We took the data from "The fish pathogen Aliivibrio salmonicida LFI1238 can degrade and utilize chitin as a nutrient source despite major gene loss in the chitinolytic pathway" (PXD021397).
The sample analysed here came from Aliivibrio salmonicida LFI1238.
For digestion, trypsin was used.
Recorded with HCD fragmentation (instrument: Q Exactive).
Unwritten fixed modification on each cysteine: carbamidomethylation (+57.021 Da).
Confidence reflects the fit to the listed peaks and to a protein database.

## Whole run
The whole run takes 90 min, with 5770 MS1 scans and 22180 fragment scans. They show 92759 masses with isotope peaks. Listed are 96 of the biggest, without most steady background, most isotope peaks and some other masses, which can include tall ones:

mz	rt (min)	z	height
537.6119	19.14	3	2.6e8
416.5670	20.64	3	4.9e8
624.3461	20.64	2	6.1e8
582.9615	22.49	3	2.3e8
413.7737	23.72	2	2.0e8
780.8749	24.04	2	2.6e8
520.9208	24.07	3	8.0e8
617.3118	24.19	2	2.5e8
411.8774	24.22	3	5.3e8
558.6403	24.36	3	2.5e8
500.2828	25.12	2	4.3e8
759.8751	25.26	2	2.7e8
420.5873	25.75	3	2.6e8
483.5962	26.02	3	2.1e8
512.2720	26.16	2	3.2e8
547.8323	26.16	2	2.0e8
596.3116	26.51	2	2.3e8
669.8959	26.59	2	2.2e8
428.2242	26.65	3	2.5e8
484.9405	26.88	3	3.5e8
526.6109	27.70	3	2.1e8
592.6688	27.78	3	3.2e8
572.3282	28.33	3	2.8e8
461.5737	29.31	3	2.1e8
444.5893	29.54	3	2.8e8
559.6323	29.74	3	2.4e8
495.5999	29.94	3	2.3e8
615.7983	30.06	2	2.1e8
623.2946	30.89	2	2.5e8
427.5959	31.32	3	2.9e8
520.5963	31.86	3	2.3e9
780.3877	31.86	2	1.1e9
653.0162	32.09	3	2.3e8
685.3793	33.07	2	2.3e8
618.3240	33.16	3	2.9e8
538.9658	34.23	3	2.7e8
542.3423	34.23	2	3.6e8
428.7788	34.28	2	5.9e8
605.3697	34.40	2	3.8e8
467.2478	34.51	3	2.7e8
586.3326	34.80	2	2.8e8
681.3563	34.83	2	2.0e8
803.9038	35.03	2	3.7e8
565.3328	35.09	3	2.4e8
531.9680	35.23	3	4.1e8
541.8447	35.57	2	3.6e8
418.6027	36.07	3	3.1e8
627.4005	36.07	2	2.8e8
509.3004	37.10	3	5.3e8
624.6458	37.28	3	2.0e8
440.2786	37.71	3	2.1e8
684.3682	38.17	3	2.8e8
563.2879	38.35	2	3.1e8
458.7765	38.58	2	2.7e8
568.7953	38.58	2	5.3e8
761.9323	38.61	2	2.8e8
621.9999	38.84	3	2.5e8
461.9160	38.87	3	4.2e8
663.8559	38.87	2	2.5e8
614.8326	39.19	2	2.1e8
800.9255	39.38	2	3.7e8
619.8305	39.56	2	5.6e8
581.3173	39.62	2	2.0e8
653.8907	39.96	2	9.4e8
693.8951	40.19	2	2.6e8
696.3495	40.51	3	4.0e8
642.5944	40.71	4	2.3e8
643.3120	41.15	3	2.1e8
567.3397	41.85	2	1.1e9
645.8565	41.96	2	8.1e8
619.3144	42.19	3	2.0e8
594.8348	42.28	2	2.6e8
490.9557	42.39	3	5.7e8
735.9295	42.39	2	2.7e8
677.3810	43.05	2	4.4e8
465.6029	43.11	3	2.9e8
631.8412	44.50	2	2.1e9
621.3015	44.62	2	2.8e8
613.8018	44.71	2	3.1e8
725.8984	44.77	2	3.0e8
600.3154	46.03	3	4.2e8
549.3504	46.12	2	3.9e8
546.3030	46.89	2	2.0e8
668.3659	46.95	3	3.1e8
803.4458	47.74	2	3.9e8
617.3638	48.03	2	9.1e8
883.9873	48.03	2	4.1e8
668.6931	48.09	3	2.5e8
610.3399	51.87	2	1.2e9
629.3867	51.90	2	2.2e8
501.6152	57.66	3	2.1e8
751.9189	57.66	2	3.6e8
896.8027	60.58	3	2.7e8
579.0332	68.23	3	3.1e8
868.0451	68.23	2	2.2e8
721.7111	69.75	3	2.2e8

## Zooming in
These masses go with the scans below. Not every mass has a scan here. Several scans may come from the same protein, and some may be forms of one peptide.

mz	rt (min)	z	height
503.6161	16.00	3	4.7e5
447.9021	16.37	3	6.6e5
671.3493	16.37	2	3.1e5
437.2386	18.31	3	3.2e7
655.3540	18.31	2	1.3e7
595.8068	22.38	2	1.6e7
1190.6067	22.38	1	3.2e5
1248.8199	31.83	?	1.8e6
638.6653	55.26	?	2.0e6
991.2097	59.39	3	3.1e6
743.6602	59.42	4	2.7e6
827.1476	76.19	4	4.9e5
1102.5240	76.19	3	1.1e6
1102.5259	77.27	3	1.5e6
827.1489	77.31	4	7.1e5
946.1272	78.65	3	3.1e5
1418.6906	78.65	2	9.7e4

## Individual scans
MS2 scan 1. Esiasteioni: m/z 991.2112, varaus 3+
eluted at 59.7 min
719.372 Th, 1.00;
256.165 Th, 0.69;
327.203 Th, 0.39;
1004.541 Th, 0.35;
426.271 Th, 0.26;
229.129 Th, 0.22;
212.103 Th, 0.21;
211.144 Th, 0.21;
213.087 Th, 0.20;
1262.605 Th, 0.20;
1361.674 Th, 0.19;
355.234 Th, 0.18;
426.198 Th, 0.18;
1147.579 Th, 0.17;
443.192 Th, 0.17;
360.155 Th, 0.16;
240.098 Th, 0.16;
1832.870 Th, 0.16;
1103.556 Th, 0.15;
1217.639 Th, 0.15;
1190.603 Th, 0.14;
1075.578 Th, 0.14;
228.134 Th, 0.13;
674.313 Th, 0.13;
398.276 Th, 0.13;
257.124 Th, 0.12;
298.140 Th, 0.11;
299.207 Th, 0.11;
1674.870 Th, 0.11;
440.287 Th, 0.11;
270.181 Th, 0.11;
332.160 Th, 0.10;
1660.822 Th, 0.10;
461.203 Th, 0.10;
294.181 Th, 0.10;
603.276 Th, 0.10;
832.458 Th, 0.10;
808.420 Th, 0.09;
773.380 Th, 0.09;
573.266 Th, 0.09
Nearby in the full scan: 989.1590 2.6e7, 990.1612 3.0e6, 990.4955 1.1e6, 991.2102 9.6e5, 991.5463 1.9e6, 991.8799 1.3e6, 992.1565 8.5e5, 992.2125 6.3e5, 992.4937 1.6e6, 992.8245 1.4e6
Best hit: GVVVAIENGFVLVDAGLKSEAAIPAEQFK
Match probability: 0.90
Interpreted peaks:
y2 +FK 294.18
y6 719.37
y7 +I 832.46
y11 1190.60
y16 1674.87
b3 +GVV 256.17
b4 +V 355.23
b5 +A 426.27
a5 398.28
internal-VVA 270.18
internal-PAE 298.14
internal-GLK 299.21
internal-PAEQ 426.20
internal-PAEQF 573.27

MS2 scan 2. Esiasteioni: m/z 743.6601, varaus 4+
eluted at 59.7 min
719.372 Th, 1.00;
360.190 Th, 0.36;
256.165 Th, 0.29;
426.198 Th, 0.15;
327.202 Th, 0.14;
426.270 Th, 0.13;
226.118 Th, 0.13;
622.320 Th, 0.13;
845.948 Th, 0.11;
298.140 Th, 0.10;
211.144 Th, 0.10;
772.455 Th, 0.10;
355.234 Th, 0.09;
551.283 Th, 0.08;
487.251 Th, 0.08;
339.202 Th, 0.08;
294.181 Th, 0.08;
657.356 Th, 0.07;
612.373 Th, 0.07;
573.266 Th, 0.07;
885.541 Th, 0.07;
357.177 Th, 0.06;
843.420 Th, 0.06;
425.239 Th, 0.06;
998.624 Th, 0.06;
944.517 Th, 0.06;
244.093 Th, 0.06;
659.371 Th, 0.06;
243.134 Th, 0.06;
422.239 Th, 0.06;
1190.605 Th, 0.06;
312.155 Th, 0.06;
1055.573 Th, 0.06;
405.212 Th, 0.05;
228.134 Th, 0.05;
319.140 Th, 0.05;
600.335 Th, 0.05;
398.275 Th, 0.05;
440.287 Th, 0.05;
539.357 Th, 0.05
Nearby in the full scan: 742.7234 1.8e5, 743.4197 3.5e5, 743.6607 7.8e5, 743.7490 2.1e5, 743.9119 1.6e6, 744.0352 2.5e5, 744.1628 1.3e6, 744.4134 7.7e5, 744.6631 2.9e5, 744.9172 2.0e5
The same neutral mass as scan 1, in a different charge state and at about the same time. Recurring here: scan 1's b3, b4, b5, y2, y6 and y11.
Best hit: GVVVAIENGFVLVDAGLKSEAAIPAEQFK
Match probability: 0.90
Interpreted peaks:
y2 +FK 294.18
y3 +Q 422.24
y4 +E 551.28
y5 +A 622.32
y6 +P 719.37
y6++ 360.19
y11 1190.61
b3 +GVV 256.17
b4 +V 355.23
b5 +A 426.27
b6 +I 539.36
y3-NH3 405.21
a5 398.28
internal-IP 211.14
internal-IE 243.13
internal-EN 244.09
internal-PAE 298.14
internal-NGF 319.14
internal-IEN 357.18
internal-PAEQ 426.20
internal-PAEQF 573.27

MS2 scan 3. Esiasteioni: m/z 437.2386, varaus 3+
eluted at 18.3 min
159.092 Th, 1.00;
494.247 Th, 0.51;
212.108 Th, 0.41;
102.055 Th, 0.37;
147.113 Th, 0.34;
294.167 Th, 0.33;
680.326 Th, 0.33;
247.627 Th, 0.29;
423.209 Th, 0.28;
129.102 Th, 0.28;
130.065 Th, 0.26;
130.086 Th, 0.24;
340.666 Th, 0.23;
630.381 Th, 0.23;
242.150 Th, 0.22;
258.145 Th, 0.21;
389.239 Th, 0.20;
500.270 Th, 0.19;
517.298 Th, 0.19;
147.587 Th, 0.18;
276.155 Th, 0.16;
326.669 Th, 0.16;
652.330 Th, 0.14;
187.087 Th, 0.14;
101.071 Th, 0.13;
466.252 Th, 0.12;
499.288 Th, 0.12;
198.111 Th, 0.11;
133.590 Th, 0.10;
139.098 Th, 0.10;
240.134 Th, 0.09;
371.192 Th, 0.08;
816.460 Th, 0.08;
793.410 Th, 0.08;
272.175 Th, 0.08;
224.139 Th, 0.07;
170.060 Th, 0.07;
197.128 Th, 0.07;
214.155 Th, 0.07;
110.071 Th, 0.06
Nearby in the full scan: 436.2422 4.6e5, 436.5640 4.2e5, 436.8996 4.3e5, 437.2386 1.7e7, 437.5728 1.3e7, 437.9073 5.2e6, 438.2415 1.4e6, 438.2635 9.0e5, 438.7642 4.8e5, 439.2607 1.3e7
Best hit: RHEAWIQLEK
Match probability: 0.99
Interpreted peaks:
y1 +K 147.11
y2 +E 276.16
y3 +L 389.24
y4 +Q 517.30
y5 +I 630.38
y6 +W 816.46
b2 +RH 294.17
b2++ 147.59
b3 +E 423.21
b3++ 212.11
b4 +A 494.25
b4++ 247.63
b5 +W 680.33
b5++ 340.67
b6 +I 793.41
y1-H2O 129.10
y1-NH3 130.09
y2-H2O 258.15
y4-H2O 499.29
y4-NH3 500.27
a4 466.25
a5 652.33
internal-IQ-CO 214.16
internal-IQ 242.15
internal-QLE 371.19
immonium Q 101.07
immonium E 102.06
immonium H 110.07
immonium W 159.09

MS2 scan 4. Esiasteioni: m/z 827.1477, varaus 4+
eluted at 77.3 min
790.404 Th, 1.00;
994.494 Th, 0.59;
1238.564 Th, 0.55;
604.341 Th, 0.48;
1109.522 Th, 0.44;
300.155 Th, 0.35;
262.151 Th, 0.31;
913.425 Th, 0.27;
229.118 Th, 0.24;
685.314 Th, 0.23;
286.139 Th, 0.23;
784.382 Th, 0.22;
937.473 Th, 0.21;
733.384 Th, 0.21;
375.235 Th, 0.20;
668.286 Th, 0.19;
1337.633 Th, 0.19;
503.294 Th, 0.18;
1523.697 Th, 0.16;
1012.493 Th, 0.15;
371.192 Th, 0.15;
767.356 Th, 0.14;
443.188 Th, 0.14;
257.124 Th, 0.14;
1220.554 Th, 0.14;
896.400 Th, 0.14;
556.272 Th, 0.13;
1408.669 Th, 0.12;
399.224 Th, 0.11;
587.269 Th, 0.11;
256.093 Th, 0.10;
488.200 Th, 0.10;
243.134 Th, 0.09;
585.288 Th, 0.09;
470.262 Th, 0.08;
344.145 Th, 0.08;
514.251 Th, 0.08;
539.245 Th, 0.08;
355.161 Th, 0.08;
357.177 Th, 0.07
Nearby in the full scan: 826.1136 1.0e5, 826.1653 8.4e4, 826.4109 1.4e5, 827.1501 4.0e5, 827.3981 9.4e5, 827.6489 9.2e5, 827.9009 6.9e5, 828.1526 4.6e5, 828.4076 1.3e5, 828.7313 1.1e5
Best hit: NAAGELEVEVGSEVDVALDAVEDGFGETQLSR
Match probability: 0.99
Interpreted peaks:
y2 +SR 262.15
y3 +L 375.24
y4 +Q 503.29
y5 +T 604.34
y6 +E 733.38
y7 +G 790.40
y8 +F 937.47
y9 +G 994.49
y10 +D 1109.52
y11 +E 1238.56
y12 +V 1337.63
y13 +A 1408.67
y14 +D 1523.70
b3 +NAA 257.12
b5 +GE 443.19
b6 +L 556.27
b7 +E 685.31
b8 +V 784.38
b9 +E 913.43
b10 +V 1012.49
y11-H2O 1220.55
b6-NH3 539.25
b7-NH3 668.29
b8-NH3 767.36
b9-NH3 896.40
internal-EV 229.12
internal-EL 243.13
internal-EVG 286.14
internal-GEL 300.16
internal-EVD 344.15
internal-AGEL 371.19
internal-DVAL 399.22

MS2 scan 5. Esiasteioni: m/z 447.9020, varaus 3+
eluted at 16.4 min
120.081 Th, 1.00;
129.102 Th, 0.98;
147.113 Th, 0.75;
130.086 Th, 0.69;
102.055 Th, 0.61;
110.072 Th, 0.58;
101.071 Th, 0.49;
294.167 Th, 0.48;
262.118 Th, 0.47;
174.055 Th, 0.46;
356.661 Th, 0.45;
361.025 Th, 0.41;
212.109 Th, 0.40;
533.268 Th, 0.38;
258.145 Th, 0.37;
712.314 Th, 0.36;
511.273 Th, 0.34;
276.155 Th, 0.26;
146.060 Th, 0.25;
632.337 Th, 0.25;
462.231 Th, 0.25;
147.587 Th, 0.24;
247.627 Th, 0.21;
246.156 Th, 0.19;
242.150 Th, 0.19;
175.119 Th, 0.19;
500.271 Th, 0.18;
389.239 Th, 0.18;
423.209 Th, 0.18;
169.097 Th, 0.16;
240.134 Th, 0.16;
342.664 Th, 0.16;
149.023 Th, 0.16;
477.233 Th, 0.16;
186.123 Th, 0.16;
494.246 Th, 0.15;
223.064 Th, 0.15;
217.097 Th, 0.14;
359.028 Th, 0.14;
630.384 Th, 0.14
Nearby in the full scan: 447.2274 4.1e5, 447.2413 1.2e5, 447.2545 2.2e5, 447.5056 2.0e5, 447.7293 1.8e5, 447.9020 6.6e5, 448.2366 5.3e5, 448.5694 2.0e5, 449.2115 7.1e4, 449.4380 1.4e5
Relative to scan 3, this peptide measures about 31.99 Da heavier. Recurring here: scan 3's b3, b3++, b4, b4++, y1, y2, y3 and y5. Moved by the same mass, divided by the ion's charge: scan 3's b5 to 712.31, b5++ to 356.66.
Best hit: RHEAW(diox)IQLEK
Match probability: 0.90
Interpreted peaks:
y1 +K 147.11
y2 +E 276.16
y3 +L 389.24
y5 +IQ 630.38
b2 +RH 294.17
b2++ 147.59
b3 +E 423.21
b3++ 212.11
b4 +A 494.25
b4++ 247.63
b5 +W(diox) 712.31
b5++ 356.66
b7++ +IQ 477.23
y1-H2O 129.10
y1-NH3 130.09
y2-H2O 258.15
y4-NH3 500.27
internal-IQ 242.15
immonium Q 101.07
immonium E 102.06
immonium H 110.07

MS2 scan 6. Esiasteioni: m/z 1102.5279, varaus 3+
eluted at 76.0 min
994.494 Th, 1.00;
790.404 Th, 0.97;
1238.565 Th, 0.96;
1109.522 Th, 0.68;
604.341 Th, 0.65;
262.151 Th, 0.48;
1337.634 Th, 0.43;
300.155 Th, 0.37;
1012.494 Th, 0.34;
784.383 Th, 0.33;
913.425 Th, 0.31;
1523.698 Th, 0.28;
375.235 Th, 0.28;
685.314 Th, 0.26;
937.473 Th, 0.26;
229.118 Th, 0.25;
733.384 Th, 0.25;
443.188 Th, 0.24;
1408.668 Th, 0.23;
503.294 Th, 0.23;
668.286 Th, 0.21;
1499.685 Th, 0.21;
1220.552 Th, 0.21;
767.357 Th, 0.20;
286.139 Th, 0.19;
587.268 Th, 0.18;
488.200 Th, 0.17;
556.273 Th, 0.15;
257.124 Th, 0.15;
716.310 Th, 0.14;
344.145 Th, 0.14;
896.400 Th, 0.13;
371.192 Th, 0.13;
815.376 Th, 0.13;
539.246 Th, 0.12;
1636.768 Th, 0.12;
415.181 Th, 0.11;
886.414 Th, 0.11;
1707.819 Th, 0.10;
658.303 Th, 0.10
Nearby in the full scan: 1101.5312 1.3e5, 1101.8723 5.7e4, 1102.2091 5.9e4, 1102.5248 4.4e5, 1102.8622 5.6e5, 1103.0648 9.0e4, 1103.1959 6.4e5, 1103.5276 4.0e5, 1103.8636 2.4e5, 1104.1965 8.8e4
Same neutral mass as scan 4, in a different charge state. Shared peaks include that scan's y7, y8, y9, y10, y11, y12, y13 and y14.
Best hit: NAAGELEVEVGSEVDVALDAVEDGFGETQLSR
Match probability: 0.99
Interpreted peaks:
y2 +SR 262.15
y3 +L 375.24
y4 +Q 503.29
y5 +T 604.34
y6 +E 733.38
y7 +G 790.40
y8 +F 937.47
y9 +G 994.49
y10 +D 1109.52
y11 +E 1238.57
y12 +V 1337.63
y13 +A 1408.67
y14 +D 1523.70
y15 +L 1636.77
y16 +A 1707.82
b3 +NAA 257.12
b5 +GE 443.19
b6 +L 556.27
b7 +E 685.31
b8 +V 784.38
b9 +E 913.43
b10 +V 1012.49
b15 1499.69
y11-H2O 1220.55
b6-NH3 539.25
b7-NH3 668.29
b8-NH3 767.36
b9-NH3 896.40
internal-EV 229.12
internal-EVG 286.14
internal-GEL 300.16
internal-EVD 344.15
internal-AGEL 371.19
internal-DAVE 415.18

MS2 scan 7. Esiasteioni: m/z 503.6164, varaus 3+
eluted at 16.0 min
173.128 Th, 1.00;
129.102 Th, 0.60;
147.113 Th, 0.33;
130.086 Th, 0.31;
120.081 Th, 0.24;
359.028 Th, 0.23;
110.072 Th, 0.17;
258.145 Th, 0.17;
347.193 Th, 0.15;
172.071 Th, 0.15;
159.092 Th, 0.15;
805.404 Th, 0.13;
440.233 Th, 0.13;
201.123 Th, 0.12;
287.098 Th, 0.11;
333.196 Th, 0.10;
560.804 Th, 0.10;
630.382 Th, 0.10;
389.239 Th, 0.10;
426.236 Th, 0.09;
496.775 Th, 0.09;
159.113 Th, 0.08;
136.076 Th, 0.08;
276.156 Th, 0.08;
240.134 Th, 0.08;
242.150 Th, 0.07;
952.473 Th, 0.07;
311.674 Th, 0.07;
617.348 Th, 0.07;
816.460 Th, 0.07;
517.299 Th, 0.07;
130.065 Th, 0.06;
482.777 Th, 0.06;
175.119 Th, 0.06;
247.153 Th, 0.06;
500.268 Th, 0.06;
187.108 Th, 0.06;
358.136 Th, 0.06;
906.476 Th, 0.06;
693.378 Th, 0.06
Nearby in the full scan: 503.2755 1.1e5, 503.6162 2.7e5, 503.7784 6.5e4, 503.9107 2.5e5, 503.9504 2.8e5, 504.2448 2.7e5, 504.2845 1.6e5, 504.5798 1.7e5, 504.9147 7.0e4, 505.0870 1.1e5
Against scan 3, this peptide measures about 199.13 Da heavier. Shared peaks include that scan's y1, y2, y3, y4, y5 and y6. Shifted by that mass, divided by the ion's charge: that scan's b2++ to 247.15 (b4++ here), b3++ to 311.67 (b5++ here), b4 to 693.38 (b6 here), b4++ to 347.19 (b6++ here), b5++ to 440.23 (b7++ here).
Best hit: AKRHEAWIQLEK
Match probability: 0.99
Interpreted peaks:
y1 +K 147.11
y2 +E 276.16
y3 +L 389.24
y4 +Q 517.30
y5 +I 630.38
y6 +W 816.46
b4++ 247.15
b5++ +E 311.67
b6 +A 693.38
b6++ 347.19
b7++ +W 440.23
b8++ +I 496.78
b9++ +Q 560.80
b10++ +L 617.35
y1-H2O 129.10
y1-NH3 130.09
y2-H2O 258.15
y4-NH3 500.27
immonium H 110.07
immonium W 159.09

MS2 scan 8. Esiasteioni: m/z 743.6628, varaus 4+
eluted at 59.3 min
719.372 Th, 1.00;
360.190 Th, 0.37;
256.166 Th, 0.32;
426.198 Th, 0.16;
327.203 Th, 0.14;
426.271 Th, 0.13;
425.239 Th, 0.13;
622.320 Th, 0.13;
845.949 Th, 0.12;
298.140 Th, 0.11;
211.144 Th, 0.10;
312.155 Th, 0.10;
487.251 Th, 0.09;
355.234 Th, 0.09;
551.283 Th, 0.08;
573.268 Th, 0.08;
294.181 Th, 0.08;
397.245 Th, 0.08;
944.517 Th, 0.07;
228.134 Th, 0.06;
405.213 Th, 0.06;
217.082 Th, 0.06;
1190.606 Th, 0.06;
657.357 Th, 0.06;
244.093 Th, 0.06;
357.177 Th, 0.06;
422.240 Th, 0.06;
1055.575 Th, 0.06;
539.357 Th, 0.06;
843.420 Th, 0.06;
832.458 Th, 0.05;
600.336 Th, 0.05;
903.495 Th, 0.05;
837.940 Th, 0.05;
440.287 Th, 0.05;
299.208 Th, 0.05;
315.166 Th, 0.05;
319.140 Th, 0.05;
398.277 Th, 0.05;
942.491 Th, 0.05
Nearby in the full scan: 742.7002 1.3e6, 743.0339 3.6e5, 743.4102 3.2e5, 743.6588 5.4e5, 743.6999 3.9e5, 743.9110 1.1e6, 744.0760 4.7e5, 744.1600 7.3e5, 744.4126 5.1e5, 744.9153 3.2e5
The same neutral mass as scan 1, at another charge and at about the same time. Recurring here: scan 1's b3, b4, b5, y2, y6, y7 and y11.
Best hit: GVVVAIENGFVLVDAGLKSEAAIPAEQFK
Match probability: 0.90
Interpreted peaks:
y2 +FK 294.18
y3 +Q 422.24
y4 +E 551.28
y5 +A 622.32
y6 +P 719.37
y6++ 360.19
y7 +I 832.46
y8 +A 903.50
y11 +SEA 1190.61
y16++ 837.94
b3 +GVV 256.17
b4 +V 355.23
b5 +A 426.27
b6 +I 539.36
y3-NH3 405.21
a5 398.28
internal-IP 211.14
internal-SE 217.08
internal-EN 244.09
internal-PAE 298.14
internal-GLK 299.21
internal-NGF 319.14
internal-IEN 357.18
internal-PAEQ 426.20
internal-PAEQF 573.27

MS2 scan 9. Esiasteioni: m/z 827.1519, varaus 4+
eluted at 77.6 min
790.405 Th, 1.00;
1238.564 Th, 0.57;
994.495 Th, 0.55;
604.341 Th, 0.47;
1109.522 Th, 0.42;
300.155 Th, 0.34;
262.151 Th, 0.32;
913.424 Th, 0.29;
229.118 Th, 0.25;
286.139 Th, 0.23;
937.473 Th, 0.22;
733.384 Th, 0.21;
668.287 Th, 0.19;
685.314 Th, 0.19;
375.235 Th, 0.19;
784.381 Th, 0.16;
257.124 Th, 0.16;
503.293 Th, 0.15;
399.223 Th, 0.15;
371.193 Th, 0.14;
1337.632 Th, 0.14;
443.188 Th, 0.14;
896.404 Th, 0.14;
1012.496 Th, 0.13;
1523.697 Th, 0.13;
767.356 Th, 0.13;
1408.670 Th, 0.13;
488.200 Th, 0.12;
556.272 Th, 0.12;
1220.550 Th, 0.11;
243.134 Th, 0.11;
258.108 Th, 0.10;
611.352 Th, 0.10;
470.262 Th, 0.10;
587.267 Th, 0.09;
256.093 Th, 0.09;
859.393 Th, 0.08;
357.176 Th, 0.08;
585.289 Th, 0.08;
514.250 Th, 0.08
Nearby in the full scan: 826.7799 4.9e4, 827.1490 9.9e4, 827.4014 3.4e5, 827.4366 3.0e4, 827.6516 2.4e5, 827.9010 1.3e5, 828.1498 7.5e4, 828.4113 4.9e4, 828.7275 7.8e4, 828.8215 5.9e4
Same neutral mass as scan 6, in a different charge state, but 2 min later. Recurring here: that scan's y7, y8, y9, y10, y11, y12, y13 and y14.
Best hit: NAAGELEVEVGSEVDVALDAVEDGFGETQLSR
Match probability: 0.90
Interpreted peaks:
y2 +SR 262.15
y3 +L 375.24
y4 +Q 503.29
y5 +T 604.34
y6 +E 733.38
y7 +G 790.41
y8 +F 937.47
y9 +G 994.50
y10 +D 1109.52
y11 +E 1238.56
y12 +V 1337.63
y13 +A 1408.67
y14 +D 1523.70
b3 +NAA 257.12
b5 +GE 443.19
b6 +L 556.27
b7 +E 685.31
b8 +V 784.38
b9 +E 913.42
b10 +V 1012.50
y11-H2O 1220.55
b7-NH3 668.29
b8-NH3 767.36
b9-NH3 896.40
internal-EV 229.12
internal-EL 243.13
internal-AGE 258.11
internal-EVG 286.14
internal-GEL 300.16
internal-AGEL 371.19
internal-DVAL 399.22

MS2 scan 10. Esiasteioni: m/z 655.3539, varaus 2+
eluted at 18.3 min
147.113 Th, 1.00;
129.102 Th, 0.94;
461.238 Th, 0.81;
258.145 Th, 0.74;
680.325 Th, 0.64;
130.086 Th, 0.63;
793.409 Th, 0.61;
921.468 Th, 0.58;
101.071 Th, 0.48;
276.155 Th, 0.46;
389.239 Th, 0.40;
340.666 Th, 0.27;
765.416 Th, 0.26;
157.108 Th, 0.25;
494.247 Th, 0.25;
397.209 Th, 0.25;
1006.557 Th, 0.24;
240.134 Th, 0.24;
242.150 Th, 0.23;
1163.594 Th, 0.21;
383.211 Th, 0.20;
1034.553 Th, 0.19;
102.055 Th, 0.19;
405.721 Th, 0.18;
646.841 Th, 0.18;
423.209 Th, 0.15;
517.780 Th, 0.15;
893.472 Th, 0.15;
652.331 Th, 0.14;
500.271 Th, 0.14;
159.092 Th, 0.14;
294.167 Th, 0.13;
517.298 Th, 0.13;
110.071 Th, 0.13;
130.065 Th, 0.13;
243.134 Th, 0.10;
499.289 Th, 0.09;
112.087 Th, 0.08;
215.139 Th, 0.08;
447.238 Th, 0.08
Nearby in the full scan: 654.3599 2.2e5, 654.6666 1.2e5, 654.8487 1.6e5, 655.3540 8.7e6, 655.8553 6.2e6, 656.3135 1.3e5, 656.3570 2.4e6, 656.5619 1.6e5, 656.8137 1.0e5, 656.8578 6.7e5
The same neutral mass as scan 3, at another charge and at about the same time. Recurring here: scan 3's b4, b5, b5++, b6, y1, y2, y3 and y4.
Best hit: RHEAWIQLEK
Match probability: 0.99
Interpreted peaks:
y1 +K 147.11
y2 +E 276.16
y3 +L 389.24
y4 +Q 517.30
b2 +RH 294.17
b3 +E 423.21
b4 +A 494.25
b5 +W 680.33
b5++ 340.67
b6 +I 793.41
b6++ 397.21
b7 +Q 921.47
b7++ 461.24
b8 +L 1034.55
b8++ 517.78
b9 +E 1163.59
y1-H2O 129.10
y1-NH3 130.09
y2-H2O 258.15
y4-H2O 499.29
y4-NH3 500.27
a5 652.33
a6 765.42
a7 893.47
a8 1006.56
prec-NH3++ 646.84
internal-LE-CO 215.14
internal-IQ 242.15
internal-LE 243.13
immonium Q 101.07
immonium E 102.06
immonium H 110.07
immonium R-NH3 112.09
immonium W 159.09

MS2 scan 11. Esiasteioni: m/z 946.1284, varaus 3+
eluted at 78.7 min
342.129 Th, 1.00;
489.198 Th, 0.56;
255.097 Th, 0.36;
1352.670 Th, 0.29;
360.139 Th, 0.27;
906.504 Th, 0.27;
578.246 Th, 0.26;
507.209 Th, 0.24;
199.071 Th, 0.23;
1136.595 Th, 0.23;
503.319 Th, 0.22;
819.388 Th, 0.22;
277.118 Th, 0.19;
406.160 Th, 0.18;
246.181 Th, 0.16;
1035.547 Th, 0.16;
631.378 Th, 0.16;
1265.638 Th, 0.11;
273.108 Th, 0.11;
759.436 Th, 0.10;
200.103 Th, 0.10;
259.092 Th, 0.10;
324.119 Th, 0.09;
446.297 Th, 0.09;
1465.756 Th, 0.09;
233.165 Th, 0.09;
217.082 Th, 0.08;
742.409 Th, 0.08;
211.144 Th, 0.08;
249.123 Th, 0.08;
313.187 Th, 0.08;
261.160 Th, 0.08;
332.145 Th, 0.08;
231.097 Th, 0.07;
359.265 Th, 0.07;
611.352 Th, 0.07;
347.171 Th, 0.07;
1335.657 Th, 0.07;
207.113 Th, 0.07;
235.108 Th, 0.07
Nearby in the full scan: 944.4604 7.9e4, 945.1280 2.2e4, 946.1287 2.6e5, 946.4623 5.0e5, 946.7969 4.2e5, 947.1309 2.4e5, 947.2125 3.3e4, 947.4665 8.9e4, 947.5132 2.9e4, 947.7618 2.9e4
Best hit: (ac)-TESFAQLFEEFLSETEFQQGSIVK
Match probability: 0.99
Interpreted peaks:
y2 +VK 246.18
y3 +I 359.27
y4 +S 446.30
y5 +G 503.32
y6 +Q 631.38
y7 +Q 759.44
y8 +F 906.50
y9 +E 1035.55
y10 +T 1136.60
y11 +E 1265.64
y12 +S 1352.67
y13 +L 1465.76
b2 +(ac)-TE 273.11
b3 +S 360.14
b4 +F 507.21
b5 +A 578.25
b7 +QL 819.39
y7-NH3 742.41
b2-H2O 255.10
b3-H2O 342.13
b4-H2O 489.20
a3 332.15
internal-ES-H2O 199.07
internal-AQ 200.10
internal-SF-CO 207.11
internal-ES 217.08
internal-ET 231.10
internal-LF-CO 233.17
internal-SF 235.11
internal-FE-CO 249.12
internal-EE 259.09
internal-LF 261.16
internal-FE 277.12
internal-AQL 313.19
internal-FAQ 347.17
internal-FEE 406.16

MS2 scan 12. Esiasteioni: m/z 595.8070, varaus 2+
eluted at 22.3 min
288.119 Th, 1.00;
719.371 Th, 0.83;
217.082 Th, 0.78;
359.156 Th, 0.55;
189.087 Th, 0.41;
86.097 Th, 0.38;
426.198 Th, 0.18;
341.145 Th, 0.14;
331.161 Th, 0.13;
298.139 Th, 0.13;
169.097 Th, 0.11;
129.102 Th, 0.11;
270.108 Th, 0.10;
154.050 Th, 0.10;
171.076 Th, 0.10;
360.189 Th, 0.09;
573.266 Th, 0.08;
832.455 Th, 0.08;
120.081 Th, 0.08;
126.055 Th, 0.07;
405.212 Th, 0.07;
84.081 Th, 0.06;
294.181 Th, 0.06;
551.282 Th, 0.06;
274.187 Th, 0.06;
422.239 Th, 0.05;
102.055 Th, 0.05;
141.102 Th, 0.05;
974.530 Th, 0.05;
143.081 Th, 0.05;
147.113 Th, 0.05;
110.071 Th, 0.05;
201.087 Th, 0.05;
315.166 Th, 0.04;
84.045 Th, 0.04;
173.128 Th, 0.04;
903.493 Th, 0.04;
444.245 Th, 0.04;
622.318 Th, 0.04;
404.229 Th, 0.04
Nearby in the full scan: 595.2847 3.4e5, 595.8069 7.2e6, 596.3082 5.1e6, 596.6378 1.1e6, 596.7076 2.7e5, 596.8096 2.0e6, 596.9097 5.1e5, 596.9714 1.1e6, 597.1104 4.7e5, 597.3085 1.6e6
Relative to scan 2, the neutral mass is about 1781.01 Da lighter. Recurring here: that scan's y2, y3, y4, y5, y6 and y6++.
Best hit: SEAAIPAEQFK
Match probability: 0.99
Interpreted peaks:
y1 +K 147.11
y2 +F 294.18
y3 +Q 422.24
y4 +E 551.28
y5 +A 622.32
y6 +P 719.37
y6++ 360.19
y7 +I 832.46
y8 +A 903.49
y9 +A 974.53
b2 +SE 217.08
b3 +A 288.12
b4 +A 359.16
y1-H2O 129.10
y3-H2O 404.23
y3-NH3 405.21
b3-H2O 270.11
b4-H2O 341.15
a2 189.09
a4 331.16
internal-PA-CO 141.10
internal-AA 143.08
internal-PA 169.10
internal-EA 201.09
internal-PAE 298.14
internal-PAEQ 426.20
internal-PAEQF 573.27
immonium E-H2O 84.05
immonium K-NH3 84.08
immonium L/I 86.10
immonium E 102.06
immonium F 120.08

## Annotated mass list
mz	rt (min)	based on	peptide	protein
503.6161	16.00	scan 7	AKRHEAWIQLEK	rpsA
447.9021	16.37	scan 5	RHEAW(diox)IQLEK	rpsA
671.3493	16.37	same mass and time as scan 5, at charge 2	RHEAW(diox)IQLEK	rpsA
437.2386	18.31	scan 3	RHEAWIQLEK	rpsA
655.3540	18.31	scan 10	RHEAWIQLEK	rpsA
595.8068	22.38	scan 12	SEAAIPAEQFK	rpsA
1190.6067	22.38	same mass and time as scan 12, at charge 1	SEAAIPAEQFK	rpsA
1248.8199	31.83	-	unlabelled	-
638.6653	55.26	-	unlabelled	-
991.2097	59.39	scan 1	GVVVAIENGFVLVDAGLKSEAAIPAEQFK	rpsA
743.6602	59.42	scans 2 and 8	GVVVAIENGFVLVDAGLKSEAAIPAEQFK	rpsA
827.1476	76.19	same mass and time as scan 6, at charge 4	NAAGELEVEVGSEVDVALDAVEDGFGETQLSR	rpsA
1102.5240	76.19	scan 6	NAAGELEVEVGSEVDVALDAVEDGFGETQLSR	rpsA
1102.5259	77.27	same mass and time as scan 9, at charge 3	NAAGELEVEVGSEVDVALDAVEDGFGETQLSR	rpsA
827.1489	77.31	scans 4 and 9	NAAGELEVEVGSEVDVALDAVEDGFGETQLSR	rpsA
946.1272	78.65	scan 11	(ac)-TESFAQLFEEFLSETEFQQGSIVK	rpsA
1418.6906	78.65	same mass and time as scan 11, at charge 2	(ac)-TESFAQLFEEFLSETEFQQGSIVK	rpsA

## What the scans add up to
- Scans 1, 2, 3, 4, 5, 6, 7, 8, 9, 10, 11 and 12: 6 peptides of 30S ribosomal protein S1 (rpsA, B6EIY0). These scans cover residues 2-86 and 89-100 of its 557 residues.